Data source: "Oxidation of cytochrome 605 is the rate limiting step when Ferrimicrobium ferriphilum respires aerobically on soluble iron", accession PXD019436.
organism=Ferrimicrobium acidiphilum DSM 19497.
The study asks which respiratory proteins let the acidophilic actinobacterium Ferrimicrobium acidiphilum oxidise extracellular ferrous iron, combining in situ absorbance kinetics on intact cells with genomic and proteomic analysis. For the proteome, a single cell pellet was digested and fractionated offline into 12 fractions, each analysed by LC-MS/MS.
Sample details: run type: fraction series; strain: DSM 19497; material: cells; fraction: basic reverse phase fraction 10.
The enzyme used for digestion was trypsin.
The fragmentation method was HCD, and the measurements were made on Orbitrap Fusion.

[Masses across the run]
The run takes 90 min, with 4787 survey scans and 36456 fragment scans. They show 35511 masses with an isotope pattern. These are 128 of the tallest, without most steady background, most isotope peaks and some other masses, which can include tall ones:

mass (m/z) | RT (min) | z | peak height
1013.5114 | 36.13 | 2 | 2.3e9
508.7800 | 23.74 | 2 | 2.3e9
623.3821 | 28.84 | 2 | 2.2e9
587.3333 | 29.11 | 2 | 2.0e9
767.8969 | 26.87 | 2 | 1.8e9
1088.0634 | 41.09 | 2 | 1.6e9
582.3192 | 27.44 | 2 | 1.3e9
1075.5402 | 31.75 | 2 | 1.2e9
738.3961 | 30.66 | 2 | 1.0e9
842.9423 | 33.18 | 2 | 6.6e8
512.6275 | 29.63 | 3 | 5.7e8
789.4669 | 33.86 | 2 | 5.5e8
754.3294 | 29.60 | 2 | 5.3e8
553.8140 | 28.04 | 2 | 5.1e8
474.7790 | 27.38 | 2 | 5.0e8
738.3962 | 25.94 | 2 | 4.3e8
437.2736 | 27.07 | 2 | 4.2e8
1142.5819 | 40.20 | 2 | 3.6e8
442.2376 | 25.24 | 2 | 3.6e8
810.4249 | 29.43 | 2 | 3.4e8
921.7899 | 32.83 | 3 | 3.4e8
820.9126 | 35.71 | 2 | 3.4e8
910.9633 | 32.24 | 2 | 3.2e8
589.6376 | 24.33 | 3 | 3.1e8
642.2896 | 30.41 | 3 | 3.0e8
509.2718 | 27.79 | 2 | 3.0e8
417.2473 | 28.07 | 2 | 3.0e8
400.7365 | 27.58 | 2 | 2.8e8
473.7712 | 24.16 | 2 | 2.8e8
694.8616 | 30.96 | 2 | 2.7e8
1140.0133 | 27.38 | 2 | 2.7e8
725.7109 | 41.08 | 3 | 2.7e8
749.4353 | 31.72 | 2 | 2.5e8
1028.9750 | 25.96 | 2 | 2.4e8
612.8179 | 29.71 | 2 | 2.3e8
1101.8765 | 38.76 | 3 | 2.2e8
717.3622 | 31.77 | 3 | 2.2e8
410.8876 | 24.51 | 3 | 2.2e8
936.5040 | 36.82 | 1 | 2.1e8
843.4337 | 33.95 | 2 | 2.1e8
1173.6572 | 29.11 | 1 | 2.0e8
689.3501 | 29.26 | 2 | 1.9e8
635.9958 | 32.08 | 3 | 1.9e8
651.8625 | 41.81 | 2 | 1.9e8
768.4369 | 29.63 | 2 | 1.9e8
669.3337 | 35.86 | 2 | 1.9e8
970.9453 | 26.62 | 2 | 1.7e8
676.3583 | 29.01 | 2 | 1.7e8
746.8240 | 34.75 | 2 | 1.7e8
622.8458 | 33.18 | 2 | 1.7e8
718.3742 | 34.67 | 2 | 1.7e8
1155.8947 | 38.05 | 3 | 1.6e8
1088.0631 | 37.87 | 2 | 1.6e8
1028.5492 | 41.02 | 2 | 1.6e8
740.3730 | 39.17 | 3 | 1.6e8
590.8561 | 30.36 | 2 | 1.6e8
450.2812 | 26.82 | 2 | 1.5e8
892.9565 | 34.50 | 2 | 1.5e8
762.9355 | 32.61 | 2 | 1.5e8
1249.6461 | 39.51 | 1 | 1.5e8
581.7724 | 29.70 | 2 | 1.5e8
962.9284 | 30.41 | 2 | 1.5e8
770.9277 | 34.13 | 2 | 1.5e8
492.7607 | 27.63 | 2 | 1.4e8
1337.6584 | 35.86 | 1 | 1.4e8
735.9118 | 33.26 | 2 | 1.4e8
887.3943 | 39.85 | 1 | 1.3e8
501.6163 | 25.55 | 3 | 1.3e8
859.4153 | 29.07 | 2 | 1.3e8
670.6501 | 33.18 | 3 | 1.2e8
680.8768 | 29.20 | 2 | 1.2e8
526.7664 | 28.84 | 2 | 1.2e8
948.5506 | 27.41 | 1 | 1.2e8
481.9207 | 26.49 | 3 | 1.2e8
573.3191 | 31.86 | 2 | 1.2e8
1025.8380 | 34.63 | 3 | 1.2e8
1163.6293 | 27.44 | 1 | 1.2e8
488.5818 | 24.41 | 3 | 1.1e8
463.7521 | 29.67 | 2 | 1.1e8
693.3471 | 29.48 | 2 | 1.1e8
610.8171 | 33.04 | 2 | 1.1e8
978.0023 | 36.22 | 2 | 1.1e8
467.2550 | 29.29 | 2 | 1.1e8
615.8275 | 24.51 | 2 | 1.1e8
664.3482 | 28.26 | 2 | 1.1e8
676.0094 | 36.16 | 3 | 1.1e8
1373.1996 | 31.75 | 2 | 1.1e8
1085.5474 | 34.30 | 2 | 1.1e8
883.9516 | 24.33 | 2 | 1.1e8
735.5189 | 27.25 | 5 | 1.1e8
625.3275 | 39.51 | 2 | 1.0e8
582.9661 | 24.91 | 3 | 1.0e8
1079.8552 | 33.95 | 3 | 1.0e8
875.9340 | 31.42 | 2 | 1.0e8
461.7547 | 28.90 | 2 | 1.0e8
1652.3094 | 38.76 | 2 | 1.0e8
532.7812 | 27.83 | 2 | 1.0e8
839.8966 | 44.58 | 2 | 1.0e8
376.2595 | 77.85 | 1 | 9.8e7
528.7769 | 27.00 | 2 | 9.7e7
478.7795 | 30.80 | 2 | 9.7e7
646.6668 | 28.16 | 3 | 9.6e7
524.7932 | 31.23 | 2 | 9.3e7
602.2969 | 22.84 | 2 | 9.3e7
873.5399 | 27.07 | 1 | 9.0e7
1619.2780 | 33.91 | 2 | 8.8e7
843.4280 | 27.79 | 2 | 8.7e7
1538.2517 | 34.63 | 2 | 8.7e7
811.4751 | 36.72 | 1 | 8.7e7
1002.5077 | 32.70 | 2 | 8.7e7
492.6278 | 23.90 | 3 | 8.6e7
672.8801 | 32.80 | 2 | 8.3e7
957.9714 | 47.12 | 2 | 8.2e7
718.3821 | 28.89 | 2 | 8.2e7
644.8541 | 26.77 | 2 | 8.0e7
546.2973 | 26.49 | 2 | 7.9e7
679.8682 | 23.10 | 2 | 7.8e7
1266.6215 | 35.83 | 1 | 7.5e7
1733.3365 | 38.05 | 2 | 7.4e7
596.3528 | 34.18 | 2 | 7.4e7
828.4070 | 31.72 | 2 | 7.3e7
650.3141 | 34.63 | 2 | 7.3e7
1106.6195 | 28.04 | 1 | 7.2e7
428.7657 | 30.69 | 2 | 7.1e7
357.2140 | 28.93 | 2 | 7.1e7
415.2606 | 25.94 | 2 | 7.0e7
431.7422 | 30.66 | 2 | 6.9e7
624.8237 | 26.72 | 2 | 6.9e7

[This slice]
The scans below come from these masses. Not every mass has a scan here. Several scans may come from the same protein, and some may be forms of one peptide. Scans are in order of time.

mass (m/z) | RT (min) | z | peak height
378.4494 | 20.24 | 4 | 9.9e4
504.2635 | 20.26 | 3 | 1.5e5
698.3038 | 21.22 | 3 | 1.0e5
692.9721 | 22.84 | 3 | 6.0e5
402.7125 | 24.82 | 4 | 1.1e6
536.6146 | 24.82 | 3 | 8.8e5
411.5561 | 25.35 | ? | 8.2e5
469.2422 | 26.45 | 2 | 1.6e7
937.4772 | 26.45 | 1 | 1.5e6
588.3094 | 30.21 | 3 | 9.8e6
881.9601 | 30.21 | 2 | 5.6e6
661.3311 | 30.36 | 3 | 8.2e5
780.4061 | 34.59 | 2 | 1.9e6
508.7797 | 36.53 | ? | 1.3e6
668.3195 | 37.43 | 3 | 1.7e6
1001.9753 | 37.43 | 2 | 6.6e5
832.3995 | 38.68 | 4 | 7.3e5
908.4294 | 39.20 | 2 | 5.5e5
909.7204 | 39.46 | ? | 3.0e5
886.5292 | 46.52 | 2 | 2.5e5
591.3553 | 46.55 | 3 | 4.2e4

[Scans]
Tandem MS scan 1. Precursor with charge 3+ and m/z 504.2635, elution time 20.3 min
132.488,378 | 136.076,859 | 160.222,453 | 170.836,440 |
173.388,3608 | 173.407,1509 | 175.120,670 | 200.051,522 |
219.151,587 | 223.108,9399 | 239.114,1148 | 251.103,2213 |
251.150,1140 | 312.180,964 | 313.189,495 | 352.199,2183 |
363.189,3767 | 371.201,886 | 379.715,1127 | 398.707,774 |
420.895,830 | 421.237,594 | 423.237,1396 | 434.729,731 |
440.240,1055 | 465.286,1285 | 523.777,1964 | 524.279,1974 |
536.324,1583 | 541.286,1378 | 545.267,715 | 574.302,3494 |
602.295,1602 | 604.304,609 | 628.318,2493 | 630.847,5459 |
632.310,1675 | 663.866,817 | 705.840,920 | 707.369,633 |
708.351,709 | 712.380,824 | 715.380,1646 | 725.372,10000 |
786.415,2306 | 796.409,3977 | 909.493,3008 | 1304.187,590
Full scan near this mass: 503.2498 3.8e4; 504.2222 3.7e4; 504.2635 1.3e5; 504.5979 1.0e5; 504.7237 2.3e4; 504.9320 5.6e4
Fragment assignments:
- 175.120: y1 +R
- 312.180: y2 +H
- 440.240: y3 +Q
- 541.286: y4 +T
- 628.318: y5 +S
- 725.372: y6 +P
- 363.189: y6++
- 796.409: y7 +A
- 398.707: y7++
- 909.493: y8 +L
- 523.777: y9++ +H
- 574.302: y10++ +T
- 630.847: y11++ +I
- 712.380: y12++ +Y
- 251.103: b2 +SY
- 602.295: b5 +ITH
- 715.380: b6 +L
- 786.415: b7 +A
- 707.369: y6-H2O
- 708.351: y6-NH3
- 223.108: a2
- 239.114: internal-TH
- 251.150: internal-HL
- 352.199: internal-ITH
- 423.237: internal-THLA
- 465.286: internal-ITHL
- 136.076: imm. Y
- 524.279: y9++ M+1
Possible identities: {"SYITHLAPSTQHR": "high, 99%"}
Protein: Tyrosine recombinase XerC (xerC2, A0A0D8FWF4)

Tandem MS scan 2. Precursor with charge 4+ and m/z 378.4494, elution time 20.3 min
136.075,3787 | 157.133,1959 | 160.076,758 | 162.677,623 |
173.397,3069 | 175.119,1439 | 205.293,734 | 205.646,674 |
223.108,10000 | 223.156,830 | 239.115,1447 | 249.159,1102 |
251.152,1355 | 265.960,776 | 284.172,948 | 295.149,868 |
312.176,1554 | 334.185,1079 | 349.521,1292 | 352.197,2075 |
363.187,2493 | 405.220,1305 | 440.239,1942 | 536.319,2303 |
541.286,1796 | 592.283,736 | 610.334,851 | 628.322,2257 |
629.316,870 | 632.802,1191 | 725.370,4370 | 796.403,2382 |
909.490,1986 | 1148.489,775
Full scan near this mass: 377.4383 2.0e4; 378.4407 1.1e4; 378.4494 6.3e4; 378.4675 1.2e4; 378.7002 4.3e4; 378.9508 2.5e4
The same neutral mass as scan 1, in a different charge state and at about the same time. Recurring here: scan 1's y2, y3, y4, y5, y6, y6++, y7 and y8.
Fragment assignments:
- 175.119: y1 +R
- 312.176: y2 +H
- 440.239: y3 +Q
- 541.286: y4 +T
- 628.322: y5 +S
- 725.370: y6 +P
- 363.187: y6++
- 796.403: y7 +A
- 909.490: y8 +L
- 349.521: y9+++ +H
- 295.149: y2-NH3
- 223.108: a2
- 223.156: internal-HL-CO
- 239.115: internal-TH
- 251.152: internal-HL
- 334.185: internal-ITH-H2O
- 352.197: internal-ITH
- 136.075: imm. Y
Possible identities: {"SYITHLAPSTQHR": "high, 99%"}
Protein: Tyrosine recombinase XerC (xerC2, A0A0D8FWF4)

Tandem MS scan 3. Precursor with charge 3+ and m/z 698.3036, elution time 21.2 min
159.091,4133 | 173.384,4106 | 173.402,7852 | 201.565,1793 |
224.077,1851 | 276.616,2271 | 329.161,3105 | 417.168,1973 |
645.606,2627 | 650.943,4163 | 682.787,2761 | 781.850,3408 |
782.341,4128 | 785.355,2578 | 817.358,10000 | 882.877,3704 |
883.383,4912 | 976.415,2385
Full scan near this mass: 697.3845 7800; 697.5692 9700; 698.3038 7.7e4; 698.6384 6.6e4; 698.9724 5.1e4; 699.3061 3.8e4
Fragment assignments:
- 781.850: y15++
- 817.358: y16++ +A
- 882.877: y17++ +M
- 650.943: y18+++ +W
- 329.161: b3 +AAW
- 785.355: y16-CH4SO++
- 159.091: imm. W
- 883.383: y17++ M+1
Possible identities: {"AAWMAAQGHSFSHGEGSM[Oxidation]SK": "low, 60%"}
Protein: Acyl-CoA dehydrogenase (acdA4, A0A0D8FTX5), if the peptide is right

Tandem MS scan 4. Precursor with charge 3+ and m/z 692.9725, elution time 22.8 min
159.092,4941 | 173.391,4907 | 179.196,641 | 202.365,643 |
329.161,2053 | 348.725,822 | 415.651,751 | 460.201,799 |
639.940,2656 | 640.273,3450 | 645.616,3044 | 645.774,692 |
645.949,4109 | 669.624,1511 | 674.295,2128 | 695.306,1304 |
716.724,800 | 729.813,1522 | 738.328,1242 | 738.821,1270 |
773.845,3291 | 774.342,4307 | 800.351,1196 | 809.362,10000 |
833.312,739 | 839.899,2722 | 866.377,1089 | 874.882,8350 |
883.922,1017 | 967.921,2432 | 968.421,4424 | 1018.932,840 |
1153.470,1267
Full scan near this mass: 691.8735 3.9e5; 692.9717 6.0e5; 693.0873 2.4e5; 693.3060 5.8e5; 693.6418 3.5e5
Fragment assignments:
- 695.306: y7
- 645.774: y12++
- 674.295: y13++ +G
- 738.328: y14++ +Q
- 773.845: y15++ +A
- 809.362: y16++ +A
- 874.882: y17++ +M
- 967.921: y18++ +W
- 645.616: y18+++
- 329.161: b3 +AAW
- 460.201: b4 +M
- 729.813: y14-NH3++
- 800.351: y16-H2O++
- 866.377: y17-NH3++
- 159.092: imm. W
- 645.949: y18+++ M+1
- 774.342: y15++ M+1
- 968.421: y18++ M+1
Possible identities: {"AAWMAAQGHSFSHGEGSMSK": "fairly high, 90%"}
Protein: Acyl-CoA dehydrogenase (acdA4, A0A0D8FTX5)

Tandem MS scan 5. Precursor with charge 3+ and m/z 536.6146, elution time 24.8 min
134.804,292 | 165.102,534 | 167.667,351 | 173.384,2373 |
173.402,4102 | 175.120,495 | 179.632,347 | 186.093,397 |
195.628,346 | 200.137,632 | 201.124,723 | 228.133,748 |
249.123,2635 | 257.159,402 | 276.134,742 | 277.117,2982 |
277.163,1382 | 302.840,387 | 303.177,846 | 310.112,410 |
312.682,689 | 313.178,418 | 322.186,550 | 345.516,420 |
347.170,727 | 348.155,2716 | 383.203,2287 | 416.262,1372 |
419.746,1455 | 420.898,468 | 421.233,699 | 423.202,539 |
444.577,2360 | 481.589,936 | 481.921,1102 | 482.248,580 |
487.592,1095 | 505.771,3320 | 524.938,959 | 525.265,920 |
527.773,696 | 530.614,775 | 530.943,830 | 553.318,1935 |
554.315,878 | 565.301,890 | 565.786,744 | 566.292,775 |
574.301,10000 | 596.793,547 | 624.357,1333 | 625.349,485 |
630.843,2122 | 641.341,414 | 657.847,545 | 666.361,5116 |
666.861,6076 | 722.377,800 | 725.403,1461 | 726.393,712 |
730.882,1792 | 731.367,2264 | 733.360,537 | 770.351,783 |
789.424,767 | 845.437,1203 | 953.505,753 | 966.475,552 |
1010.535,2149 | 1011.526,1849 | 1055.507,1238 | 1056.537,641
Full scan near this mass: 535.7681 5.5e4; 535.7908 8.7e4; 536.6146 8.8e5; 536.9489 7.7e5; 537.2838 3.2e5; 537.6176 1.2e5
Fragment assignments:
- 175.120: y1 +R
- 303.177: y2 +Q
- 416.262: y3 +I
- 553.318: y4 +H
- 277.163: y4++
- 624.357: y5 +A
- 312.682: y5++
- 725.403: y6 +T
- 419.746: y7++ +L
- 953.505: y8 +D
- 1010.535: y9 +G
- 505.771: y9++
- 574.301: y10++ +H
- 630.843: y11++ +I
- 420.898: y11+++
- 666.361: y12++ +A
- 444.577: y12+++
- 730.882: y13++ +Q[Deamidated]
- 487.592: y13+++
- 277.117: b2 +FQ[Deamidated]
- 348.155: b3 +A
- 770.351: b7
- 1055.507: b10 +LTA
- 596.793: b11++ +H
- 565.786: y10-NH3++
- 657.847: y12-NH3++
- 966.475: b9-H2O
- 249.123: a2
- 530.614: prec-H2O+++
- 530.943: prec-NH3+++
- 310.112: internal-HGD
- 322.186: internal-AIH
- 421.233: y11+++ M+1
- 566.292: y10-NH3++ M+1
- 666.861: y12++ M+1
Possible identities: {"FQ[Deamidated]AIHGDLTAHIQR": "high, 99%"}
Protein: Neutral endopeptidase (pepO, A0A0D8FS07)

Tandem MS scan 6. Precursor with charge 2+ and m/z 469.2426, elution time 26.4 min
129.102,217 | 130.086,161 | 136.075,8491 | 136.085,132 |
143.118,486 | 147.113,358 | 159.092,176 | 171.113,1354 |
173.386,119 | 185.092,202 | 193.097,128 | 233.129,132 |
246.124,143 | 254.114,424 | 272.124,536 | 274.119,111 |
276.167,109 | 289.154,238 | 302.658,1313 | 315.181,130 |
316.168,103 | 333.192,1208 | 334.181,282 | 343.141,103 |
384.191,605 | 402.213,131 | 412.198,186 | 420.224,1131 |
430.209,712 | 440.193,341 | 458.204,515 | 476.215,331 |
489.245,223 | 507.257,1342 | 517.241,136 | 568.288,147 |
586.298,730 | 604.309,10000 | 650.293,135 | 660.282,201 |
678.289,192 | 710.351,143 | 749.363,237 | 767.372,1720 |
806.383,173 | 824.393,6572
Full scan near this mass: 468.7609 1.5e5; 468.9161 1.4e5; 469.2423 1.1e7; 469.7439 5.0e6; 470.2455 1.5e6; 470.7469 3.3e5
Fragment assignments:
- 147.113: y1 +K
- 333.192: y2 +W
- 420.224: y3 +S
- 507.257: y4 +S
- 604.309: y5 +P
- 302.658: y5++
- 767.372: y6 +Y
- 384.191: y6++
- 824.393: y7 +G
- 171.113: b2 +IG
- 129.102: y1-H2O
- 130.086: y1-NH3
- 315.181: y2-H2O
- 402.213: y3-H2O
- 489.245: y4-H2O
- 586.298: y5-H2O
- 749.363: y6-H2O
- 806.383: y7-H2O
- 316.168: b3-H2O
- 143.118: a2
- 185.092: internal-PS
- 246.124: internal-SW-CO
- 254.114: internal-PSS-H2O
- 272.124: internal-PSS
- 274.119: internal-SW
- 458.204: internal-PSSW
- 136.075: imm. Y
- 159.092: imm. W
Possible identities: {"IGYPSSWK": "high, 99%"}
Protein: Neutral endopeptidase (pepO, A0A0D8FS07)

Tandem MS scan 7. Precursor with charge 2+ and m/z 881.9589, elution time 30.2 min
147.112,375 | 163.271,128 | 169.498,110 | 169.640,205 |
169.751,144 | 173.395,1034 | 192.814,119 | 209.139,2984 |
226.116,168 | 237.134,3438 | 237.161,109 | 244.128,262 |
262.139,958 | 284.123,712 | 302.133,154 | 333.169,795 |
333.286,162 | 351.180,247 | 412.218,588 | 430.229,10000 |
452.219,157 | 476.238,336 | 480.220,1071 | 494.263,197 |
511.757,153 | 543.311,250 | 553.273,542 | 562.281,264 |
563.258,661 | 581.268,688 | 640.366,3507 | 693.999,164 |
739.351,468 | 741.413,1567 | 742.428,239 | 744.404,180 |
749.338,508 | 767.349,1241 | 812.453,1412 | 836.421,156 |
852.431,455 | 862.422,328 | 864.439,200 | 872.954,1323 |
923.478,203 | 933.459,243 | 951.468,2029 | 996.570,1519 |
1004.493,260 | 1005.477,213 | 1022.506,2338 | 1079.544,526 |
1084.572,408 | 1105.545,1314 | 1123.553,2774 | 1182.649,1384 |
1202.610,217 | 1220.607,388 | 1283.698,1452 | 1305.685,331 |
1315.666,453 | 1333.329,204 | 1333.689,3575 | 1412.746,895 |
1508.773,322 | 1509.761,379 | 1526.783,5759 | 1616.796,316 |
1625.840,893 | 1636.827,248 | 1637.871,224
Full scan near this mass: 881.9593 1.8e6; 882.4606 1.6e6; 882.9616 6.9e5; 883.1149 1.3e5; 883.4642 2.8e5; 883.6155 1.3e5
Fragment assignments:
- 147.112: y1 +K
- 262.139: y2 +D
- 430.229: y4 +PA
- 543.311: y5 +I
- 640.366: y6 +P
- 741.413: y7 +T
- 812.453: y8 +A
- 996.570: y10 +LA
- 1182.649: y11 +W
- 1283.698: y12 +T
- 1412.746: y13 +E
- 1526.783: y14 +N
- 1625.840: y15 +V
- 237.134: b2 +HV
- 351.180: b3 +N
- 480.220: b4 +E
- 581.268: b5 +T
- 767.349: b6 +W
- 951.468: b8 +LA
- 476.238: b8++
- 1022.506: b9 +A
- 511.757: b9++
- 1123.553: b10 +T
- 562.281: b10++
- 1220.607: b11 +P
- 1333.689: b12 +I
- 1616.796: b15 +PAD
- 244.128: y2-H2O
- 412.218: y4-H2O
- 1508.773: y14-H2O
- 1509.761: y14-NH3
- 333.169: b3-H2O
- 563.258: b5-H2O
- 749.338: b6-H2O
- 862.422: b7-H2O
- 933.459: b8-H2O
- 1004.493: b9-H2O
- 1005.477: b9-NH3
- 1105.545: b10-H2O
- 553.273: b10-H2O++
- 1315.666: b12-H2O
- 209.139: a2
- 739.351: a6
- 923.478: a8
- 1305.685: a12
- 872.954: prec-H2O++
- 284.123: internal-PAD
- 494.263: internal-PIPAD
Possible identities: {"HVNETWLAATPIPADK": "high, 99%"}
Protein: Neutral endopeptidase (pepO, A0A0D8FS07)

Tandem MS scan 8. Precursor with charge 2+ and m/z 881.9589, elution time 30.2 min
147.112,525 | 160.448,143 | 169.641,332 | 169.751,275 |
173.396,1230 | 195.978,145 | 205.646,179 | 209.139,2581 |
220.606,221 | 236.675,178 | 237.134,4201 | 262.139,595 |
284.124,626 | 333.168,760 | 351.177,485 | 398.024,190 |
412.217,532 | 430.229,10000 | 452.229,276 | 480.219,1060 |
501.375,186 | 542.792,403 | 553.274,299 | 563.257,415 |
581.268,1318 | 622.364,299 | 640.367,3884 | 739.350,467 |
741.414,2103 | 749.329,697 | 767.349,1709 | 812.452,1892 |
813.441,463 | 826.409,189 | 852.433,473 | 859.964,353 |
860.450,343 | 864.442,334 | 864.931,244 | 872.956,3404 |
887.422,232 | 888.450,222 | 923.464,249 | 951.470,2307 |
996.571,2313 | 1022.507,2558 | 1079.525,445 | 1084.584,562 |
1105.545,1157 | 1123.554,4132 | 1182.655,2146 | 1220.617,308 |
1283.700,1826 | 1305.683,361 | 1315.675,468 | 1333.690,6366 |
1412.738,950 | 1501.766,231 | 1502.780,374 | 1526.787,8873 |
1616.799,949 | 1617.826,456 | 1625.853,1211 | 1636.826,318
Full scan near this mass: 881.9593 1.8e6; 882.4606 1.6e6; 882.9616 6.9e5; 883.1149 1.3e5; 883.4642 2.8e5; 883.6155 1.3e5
Same precursor as scan 7 and at about the same time. The peaks in common include that scan's y7, y8, y10, y11, y12, y13, y14 and y15.
Fragment assignments:
- 147.112: y1 +K
- 262.139: y2 +D
- 430.229: y4 +PA
- 640.367: y6 +PI
- 741.414: y7 +T
- 812.452: y8 +A
- 996.571: y10 +LA
- 1182.655: y11 +W
- 1283.700: y12 +T
- 1412.738: y13 +E
- 1526.787: y14 +N
- 1625.853: y15 +V
- 237.134: b2 +HV
- 351.177: b3 +N
- 480.219: b4 +E
- 581.268: b5 +T
- 767.349: b6 +W
- 951.470: b8 +LA
- 1022.507: b9 +A
- 1123.554: b10 +T
- 1220.617: b11 +P
- 1333.690: b12 +I
- 1501.766: b14 +PA
- 1616.799: b15 +D
- 412.217: y4-H2O
- 333.168: b3-H2O
- 563.257: b5-H2O
- 1105.545: b10-H2O
- 553.274: b10-H2O++
- 1315.675: b12-H2O
- 209.139: a2
- 739.350: a6
- 872.956: prec-H2O++
- 284.124: internal-PAD
- 1502.780: b14 M+1
Possible identities: {"HVNETWLAATPIPADK": "high, 99%"}
Protein: Neutral endopeptidase (pepO, A0A0D8FS07)

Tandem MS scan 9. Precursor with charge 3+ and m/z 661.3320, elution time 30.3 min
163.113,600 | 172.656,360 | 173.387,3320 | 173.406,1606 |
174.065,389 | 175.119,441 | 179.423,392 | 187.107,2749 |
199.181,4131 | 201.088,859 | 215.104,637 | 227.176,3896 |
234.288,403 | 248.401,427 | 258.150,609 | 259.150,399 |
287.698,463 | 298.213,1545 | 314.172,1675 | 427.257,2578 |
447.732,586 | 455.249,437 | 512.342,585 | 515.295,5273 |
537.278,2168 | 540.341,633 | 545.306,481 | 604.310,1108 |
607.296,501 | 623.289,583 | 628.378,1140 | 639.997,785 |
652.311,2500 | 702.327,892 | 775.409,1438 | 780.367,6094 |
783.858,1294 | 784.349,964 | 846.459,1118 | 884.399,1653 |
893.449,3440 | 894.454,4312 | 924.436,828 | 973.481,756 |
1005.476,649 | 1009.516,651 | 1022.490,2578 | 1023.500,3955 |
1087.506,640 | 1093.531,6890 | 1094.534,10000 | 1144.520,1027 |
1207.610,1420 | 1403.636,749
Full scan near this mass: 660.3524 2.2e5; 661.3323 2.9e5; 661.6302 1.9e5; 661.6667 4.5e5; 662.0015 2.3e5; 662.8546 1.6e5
Fragment assignments:
- 175.119: y1 +R
- 515.295: y5
- 258.150: y5++
- 628.378: y6 +L
- 775.409: y7 +M[Oxidation]
- 846.459: y8 +A
- 1009.516: y9 +Y
- 973.481: b10
- 639.997: prec-CH4SO+++
Possible identities: {"GKGSGWVTAEYAM[Oxidation]LPAATR": "fairly high, 90%"}
Protein: Ribonuclease PH (rph, A0A0D8FXU6)
Likely also present: ILAEIQDGSFAR (2+), giving b2 227.176, b3 298.213, b4 427.257, y5 537.278, b5 540.341, y7 780.367, y8 893.449, y9 1022.490, y10 1093.531

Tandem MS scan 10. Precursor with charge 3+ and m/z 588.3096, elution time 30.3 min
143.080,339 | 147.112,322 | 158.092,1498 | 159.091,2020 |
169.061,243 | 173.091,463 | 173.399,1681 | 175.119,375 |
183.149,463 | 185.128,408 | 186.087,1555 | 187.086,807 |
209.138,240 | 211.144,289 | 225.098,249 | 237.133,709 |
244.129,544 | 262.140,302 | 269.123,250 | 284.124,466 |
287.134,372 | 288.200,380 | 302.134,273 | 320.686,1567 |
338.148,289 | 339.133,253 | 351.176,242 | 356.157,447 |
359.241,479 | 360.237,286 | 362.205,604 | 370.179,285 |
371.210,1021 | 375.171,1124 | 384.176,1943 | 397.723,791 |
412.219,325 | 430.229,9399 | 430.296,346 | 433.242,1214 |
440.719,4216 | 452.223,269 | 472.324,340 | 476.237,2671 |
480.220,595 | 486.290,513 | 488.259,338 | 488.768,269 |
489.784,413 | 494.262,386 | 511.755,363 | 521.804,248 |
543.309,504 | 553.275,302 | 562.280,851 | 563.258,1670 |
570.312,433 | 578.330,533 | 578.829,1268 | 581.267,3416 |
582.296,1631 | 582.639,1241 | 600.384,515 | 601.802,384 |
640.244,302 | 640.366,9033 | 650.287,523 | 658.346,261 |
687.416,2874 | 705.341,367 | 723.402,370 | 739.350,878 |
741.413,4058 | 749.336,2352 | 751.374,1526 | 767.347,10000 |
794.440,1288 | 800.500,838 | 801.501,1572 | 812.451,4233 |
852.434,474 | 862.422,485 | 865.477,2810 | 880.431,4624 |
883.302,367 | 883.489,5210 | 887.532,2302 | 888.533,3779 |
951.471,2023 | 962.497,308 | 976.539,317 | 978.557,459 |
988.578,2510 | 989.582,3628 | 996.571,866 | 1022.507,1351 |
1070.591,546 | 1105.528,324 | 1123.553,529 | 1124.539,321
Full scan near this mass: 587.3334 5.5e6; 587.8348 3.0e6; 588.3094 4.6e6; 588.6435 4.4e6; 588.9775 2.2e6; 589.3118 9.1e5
Same neutral mass as scan 7, in a different charge state and at about the same time. Recurring here: scan 7's y1, y2, y4, y5, y6, y7, y8 and y10.
Fragment assignments:
- 147.112: y1 +K
- 262.140: y2 +D
- 430.229: y4 +PA
- 543.309: y5 +I
- 640.366: y6 +P
- 320.686: y6++
- 741.413: y7 +T
- 371.210: y7++
- 812.451: y8 +A
- 883.489: y9 +A
- 996.571: y10 +L
- 237.133: b2 +HV
- 351.176: b3 +N
- 480.220: b4 +E
- 581.267: b5 +T
- 767.347: b6 +W
- 384.176: b6++
- 880.431: b7 +L
- 440.719: b7++
- 951.471: b8 +A
- 476.237: b8++
- 1022.507: b9 +A
- 511.755: b9++
- 1123.553: b10 +T
- 562.280: b10++
- 244.129: y2-H2O
- 412.219: y4-H2O
- 723.402: y7-H2O
- 362.205: y7-H2O++
- 794.440: y8-H2O
- 397.723: y8-H2O++
- 865.477: y9-H2O
- 433.242: y9-H2O++
- 978.557: y10-H2O
- 489.784: y10-H2O++
- 563.258: b5-H2O
- 749.336: b6-H2O
- 375.171: b6-H2O++
- 862.422: b7-H2O
- 553.275: b10-H2O++
- 601.802: b11-H2O++
- 658.346: b12-H2O++
- 209.138: a2
- 452.223: a4
- 739.350: a6
- 852.434: a7
- 582.639: prec-NH3+++
- 143.080: internal-AA
- 173.091: internal-AT
- 183.149: internal-PI-CO
- 185.128: internal-LA
- 211.144: internal-PI
- 284.124: internal-PAD
- 494.262: internal-PIPAD
- 159.091: imm. W
Possible identities: {"HVNETWLAATPIPADK": "high, 99%"}
Protein: Neutral endopeptidase (pepO, A0A0D8FS07)
Likely also present: NATSLSQLALR (2+), giving y1 175.119, b2 186.087, b3 287.134, y2 288.200, y3 359.241, y4 472.324, y5 600.384, y6 687.416, y7 800.500, y8 887.532, y9 988.578

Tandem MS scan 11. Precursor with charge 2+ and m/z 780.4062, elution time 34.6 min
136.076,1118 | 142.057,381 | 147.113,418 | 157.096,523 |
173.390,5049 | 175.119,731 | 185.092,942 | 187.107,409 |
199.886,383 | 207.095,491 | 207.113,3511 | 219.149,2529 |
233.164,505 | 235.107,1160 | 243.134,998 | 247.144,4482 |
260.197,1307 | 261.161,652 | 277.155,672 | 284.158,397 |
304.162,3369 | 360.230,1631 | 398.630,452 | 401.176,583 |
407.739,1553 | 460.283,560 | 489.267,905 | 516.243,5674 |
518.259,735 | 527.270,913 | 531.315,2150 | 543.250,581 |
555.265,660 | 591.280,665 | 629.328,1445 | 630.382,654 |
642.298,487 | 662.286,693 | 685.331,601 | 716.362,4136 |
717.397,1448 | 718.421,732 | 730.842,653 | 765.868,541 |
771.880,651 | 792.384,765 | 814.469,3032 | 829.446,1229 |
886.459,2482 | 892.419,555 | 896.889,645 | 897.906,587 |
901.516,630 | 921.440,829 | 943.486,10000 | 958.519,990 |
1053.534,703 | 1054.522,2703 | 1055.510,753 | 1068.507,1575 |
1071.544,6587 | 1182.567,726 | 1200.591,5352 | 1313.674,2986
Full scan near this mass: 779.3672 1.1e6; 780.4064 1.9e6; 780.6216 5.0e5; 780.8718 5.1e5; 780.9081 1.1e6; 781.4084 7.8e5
Fragment assignments:
- 175.119: y1 +R
- 304.162: y2 +E
- 516.243: y4 +PD
- 629.328: y5 +L
- 716.362: y6 +S
- 829.446: y7 +L
- 886.459: y8 +G
- 943.486: y9 +G
- 1071.544: y10 +Q
- 1200.591: y11 +E
- 1313.674: y12 +L
- 247.144: b2 +VF
- 360.230: b3 +L
- 489.267: b4 +E
- 401.176: y3-H2O
- 1053.534: y10-H2O
- 1054.522: y10-NH3
- 527.270: y10-H2O++
- 1182.567: y11-H2O
- 219.149: a2
- 233.164: internal-FL-CO
- 243.134: internal-LE
- 261.161: internal-FL
- 518.259: internal-FLEQ
Possible identities: {"VFLEQGGLSLPDER": "high, 99%"}
Protein: Neutral endopeptidase (pepO, A0A0D8FS07)

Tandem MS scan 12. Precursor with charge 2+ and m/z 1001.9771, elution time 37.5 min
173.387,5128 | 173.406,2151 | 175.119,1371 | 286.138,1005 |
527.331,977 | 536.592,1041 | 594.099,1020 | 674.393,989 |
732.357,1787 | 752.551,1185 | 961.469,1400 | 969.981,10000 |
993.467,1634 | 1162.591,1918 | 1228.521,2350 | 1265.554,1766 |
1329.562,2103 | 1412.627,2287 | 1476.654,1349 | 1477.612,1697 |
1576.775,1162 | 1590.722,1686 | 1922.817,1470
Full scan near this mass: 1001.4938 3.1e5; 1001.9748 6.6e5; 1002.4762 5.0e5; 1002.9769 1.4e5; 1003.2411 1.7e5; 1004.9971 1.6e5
Fragment assignments:
- 175.119: y1 +R
- 732.357: y6
- 1228.521: y10
- 1329.562: y11 +T
- 1476.654: y12 +F
- 527.331: b5
- 674.393: b6 +F
- 969.981: prec-CH4SO++
- 993.467: prec-NH3++
Possible identities: {"KLGDLFTSFM[Oxidation]DEEAIDR": "fairly high, 90%"}
Protein: Neutral endopeptidase (pepO, A0A0D8FS07)

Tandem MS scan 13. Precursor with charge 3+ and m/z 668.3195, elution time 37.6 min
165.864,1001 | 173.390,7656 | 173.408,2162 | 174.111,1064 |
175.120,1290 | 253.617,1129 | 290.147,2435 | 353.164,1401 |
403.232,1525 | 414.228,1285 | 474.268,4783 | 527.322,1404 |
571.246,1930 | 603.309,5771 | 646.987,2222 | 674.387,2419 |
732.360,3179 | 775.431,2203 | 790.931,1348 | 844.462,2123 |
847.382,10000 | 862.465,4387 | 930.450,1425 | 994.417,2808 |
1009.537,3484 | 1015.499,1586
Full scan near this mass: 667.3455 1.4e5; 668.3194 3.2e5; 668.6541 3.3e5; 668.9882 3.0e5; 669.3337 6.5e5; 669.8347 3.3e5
Same neutral mass as scan 12, at another charge and at about the same time. Recurring here: that scan's b5, b6, y1 and y6.
Fragment assignments:
- 175.120: y1 +R
- 290.147: y2 +D
- 403.232: y3 +I
- 474.268: y4 +A
- 603.309: y5 +E
- 732.360: y6 +E
- 847.382: y7 +D
- 994.417: y8 +M[Oxidation]
- 571.246: y9++ +F
- 414.228: b4
- 527.322: b5 +L
- 674.387: b6 +F
- 775.431: b7 +T
- 862.465: b8 +S
- 1009.537: b9 +F
- 844.462: b8-H2O
- 646.987: prec-CH4SO+++
Possible identities: {"KLGDLFTSFM[Oxidation]DEEAIDR": "high, 99%"}
Protein: Neutral endopeptidase (pepO, A0A0D8FS07)

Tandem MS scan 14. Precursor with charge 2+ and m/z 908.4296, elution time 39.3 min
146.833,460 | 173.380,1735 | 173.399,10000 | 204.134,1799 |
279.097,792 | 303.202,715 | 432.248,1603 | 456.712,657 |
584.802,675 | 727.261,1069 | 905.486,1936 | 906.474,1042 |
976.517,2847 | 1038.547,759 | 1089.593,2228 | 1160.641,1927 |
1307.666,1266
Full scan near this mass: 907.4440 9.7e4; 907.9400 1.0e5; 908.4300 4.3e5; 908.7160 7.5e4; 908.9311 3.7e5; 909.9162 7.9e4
Fragment assignments:
- 204.134: y2 +GK
- 303.202: y3 +V
- 432.248: y4 +E
- 905.486: y8
- 976.517: y9 +A
- 1089.593: y10 +L
- 1160.641: y11 +A
- 1307.666: y12 +M[Oxidation]
- 279.097: b2 +DY
- 727.261: b6
Possible identities: {"DYTEM[Oxidation]ALASC[Carbamidomethyl]LIEVGK": "high, 99%"}
Protein: Ribonuclease PH (rph, A0A0D8FXU6)

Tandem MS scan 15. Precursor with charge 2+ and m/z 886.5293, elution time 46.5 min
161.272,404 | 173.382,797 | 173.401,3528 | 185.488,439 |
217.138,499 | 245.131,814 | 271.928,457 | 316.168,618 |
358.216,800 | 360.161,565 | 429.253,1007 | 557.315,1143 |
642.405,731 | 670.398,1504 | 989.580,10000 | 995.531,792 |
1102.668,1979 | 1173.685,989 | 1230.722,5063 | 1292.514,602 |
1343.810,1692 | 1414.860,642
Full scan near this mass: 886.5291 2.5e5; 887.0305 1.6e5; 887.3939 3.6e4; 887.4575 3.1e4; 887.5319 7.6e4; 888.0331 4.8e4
Fragment assignments:
- 989.580: y9
- 1102.668: y10 +I
- 1230.722: y12 +GA
- 1343.810: y13 +L
- 1414.860: y14 +A
- 245.131: b2 +IM
- 358.216: b3 +L
- 429.253: b4 +A
- 670.398: b7 +LGA
- 217.138: a2
- 642.405: a7
- 316.168: internal-MLA
Possible identities: {"IMLALGAIPAASVIYLR": "fairly high, 90%"}
Protein: Putative niacin/nicotinamide transporter NaiP (naiP2, A0A0D8FTH3)

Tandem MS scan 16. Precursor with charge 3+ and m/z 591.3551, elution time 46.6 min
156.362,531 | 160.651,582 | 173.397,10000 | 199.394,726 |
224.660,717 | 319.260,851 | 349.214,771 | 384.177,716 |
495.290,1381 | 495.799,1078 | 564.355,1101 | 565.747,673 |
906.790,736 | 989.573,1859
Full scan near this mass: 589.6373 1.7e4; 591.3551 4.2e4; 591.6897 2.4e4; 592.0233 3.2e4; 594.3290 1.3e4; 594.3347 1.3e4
Fragment assignments:
- 564.355: y4
- 989.573: y9
- 495.290: y9++
Possible identities: {"IMLALGAIPAASVIYLR": "low, 60%"}
Protein: Putative niacin/nicotinamide transporter NaiP (naiP2, A0A0D8FTH3), if the peptide is right

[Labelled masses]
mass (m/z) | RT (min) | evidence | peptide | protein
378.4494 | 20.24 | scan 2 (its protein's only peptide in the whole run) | SYITHLAPSTQHR | xerC2 (rests on one peptide)
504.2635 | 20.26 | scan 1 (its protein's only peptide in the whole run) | SYITHLAPSTQHR | xerC2 (rests on one peptide)
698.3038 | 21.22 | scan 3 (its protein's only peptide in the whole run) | AAWMAAQGHSFSHGEGSM[Oxidation]SK (uncertain) | acdA4, if the peptide is right (rests on one peptide)
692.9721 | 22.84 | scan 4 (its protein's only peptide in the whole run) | AAWMAAQGHSFSHGEGSMSK | acdA4 (rests on one peptide)
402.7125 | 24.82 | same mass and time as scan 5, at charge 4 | FQ[Deamidated]AIHGDLTAHIQR | pepO
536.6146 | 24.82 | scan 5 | FQ[Deamidated]AIHGDLTAHIQR | pepO
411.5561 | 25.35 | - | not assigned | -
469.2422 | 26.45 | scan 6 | IGYPSSWK | pepO
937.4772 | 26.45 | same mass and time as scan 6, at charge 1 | IGYPSSWK | pepO
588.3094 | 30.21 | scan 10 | HVNETWLAATPIPADK | pepO
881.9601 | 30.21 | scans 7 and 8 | HVNETWLAATPIPADK | pepO
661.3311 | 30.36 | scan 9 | GKGSGWVTAEYAM[Oxidation]LPAATR | rph
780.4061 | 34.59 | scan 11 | VFLEQGGLSLPDER | pepO
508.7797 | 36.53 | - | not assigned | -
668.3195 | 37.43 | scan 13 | KLGDLFTSFM[Oxidation]DEEAIDR | pepO
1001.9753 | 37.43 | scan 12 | KLGDLFTSFM[Oxidation]DEEAIDR | pepO
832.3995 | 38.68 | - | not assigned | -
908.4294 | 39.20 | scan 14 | DYTEM[Oxidation]ALASC[Carbamidomethyl]LIEVGK | rph
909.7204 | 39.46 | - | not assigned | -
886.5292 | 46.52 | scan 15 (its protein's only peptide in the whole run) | IMLALGAIPAASVIYLR | naiP2 (rests on one peptide)
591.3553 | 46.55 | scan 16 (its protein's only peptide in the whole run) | IMLALGAIPAASVIYLR (uncertain) | naiP2, if the peptide is right (rests on one peptide)

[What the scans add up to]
- Scans 5, 6, 7, 8, 10, 11, 12 and 13: 5 peptides of Neutral endopeptidase (pepO, A0A0D8FS07). These scans cover residues 25-40, 75-91, 145-158, 165-178 and 394-401 of its 655 residues.
- Scans 9 and 14: 2 peptides of Ribonuclease PH (rph, A0A0D8FXU6). These scans cover residues 21-36 and 55-73 of its 243 residues.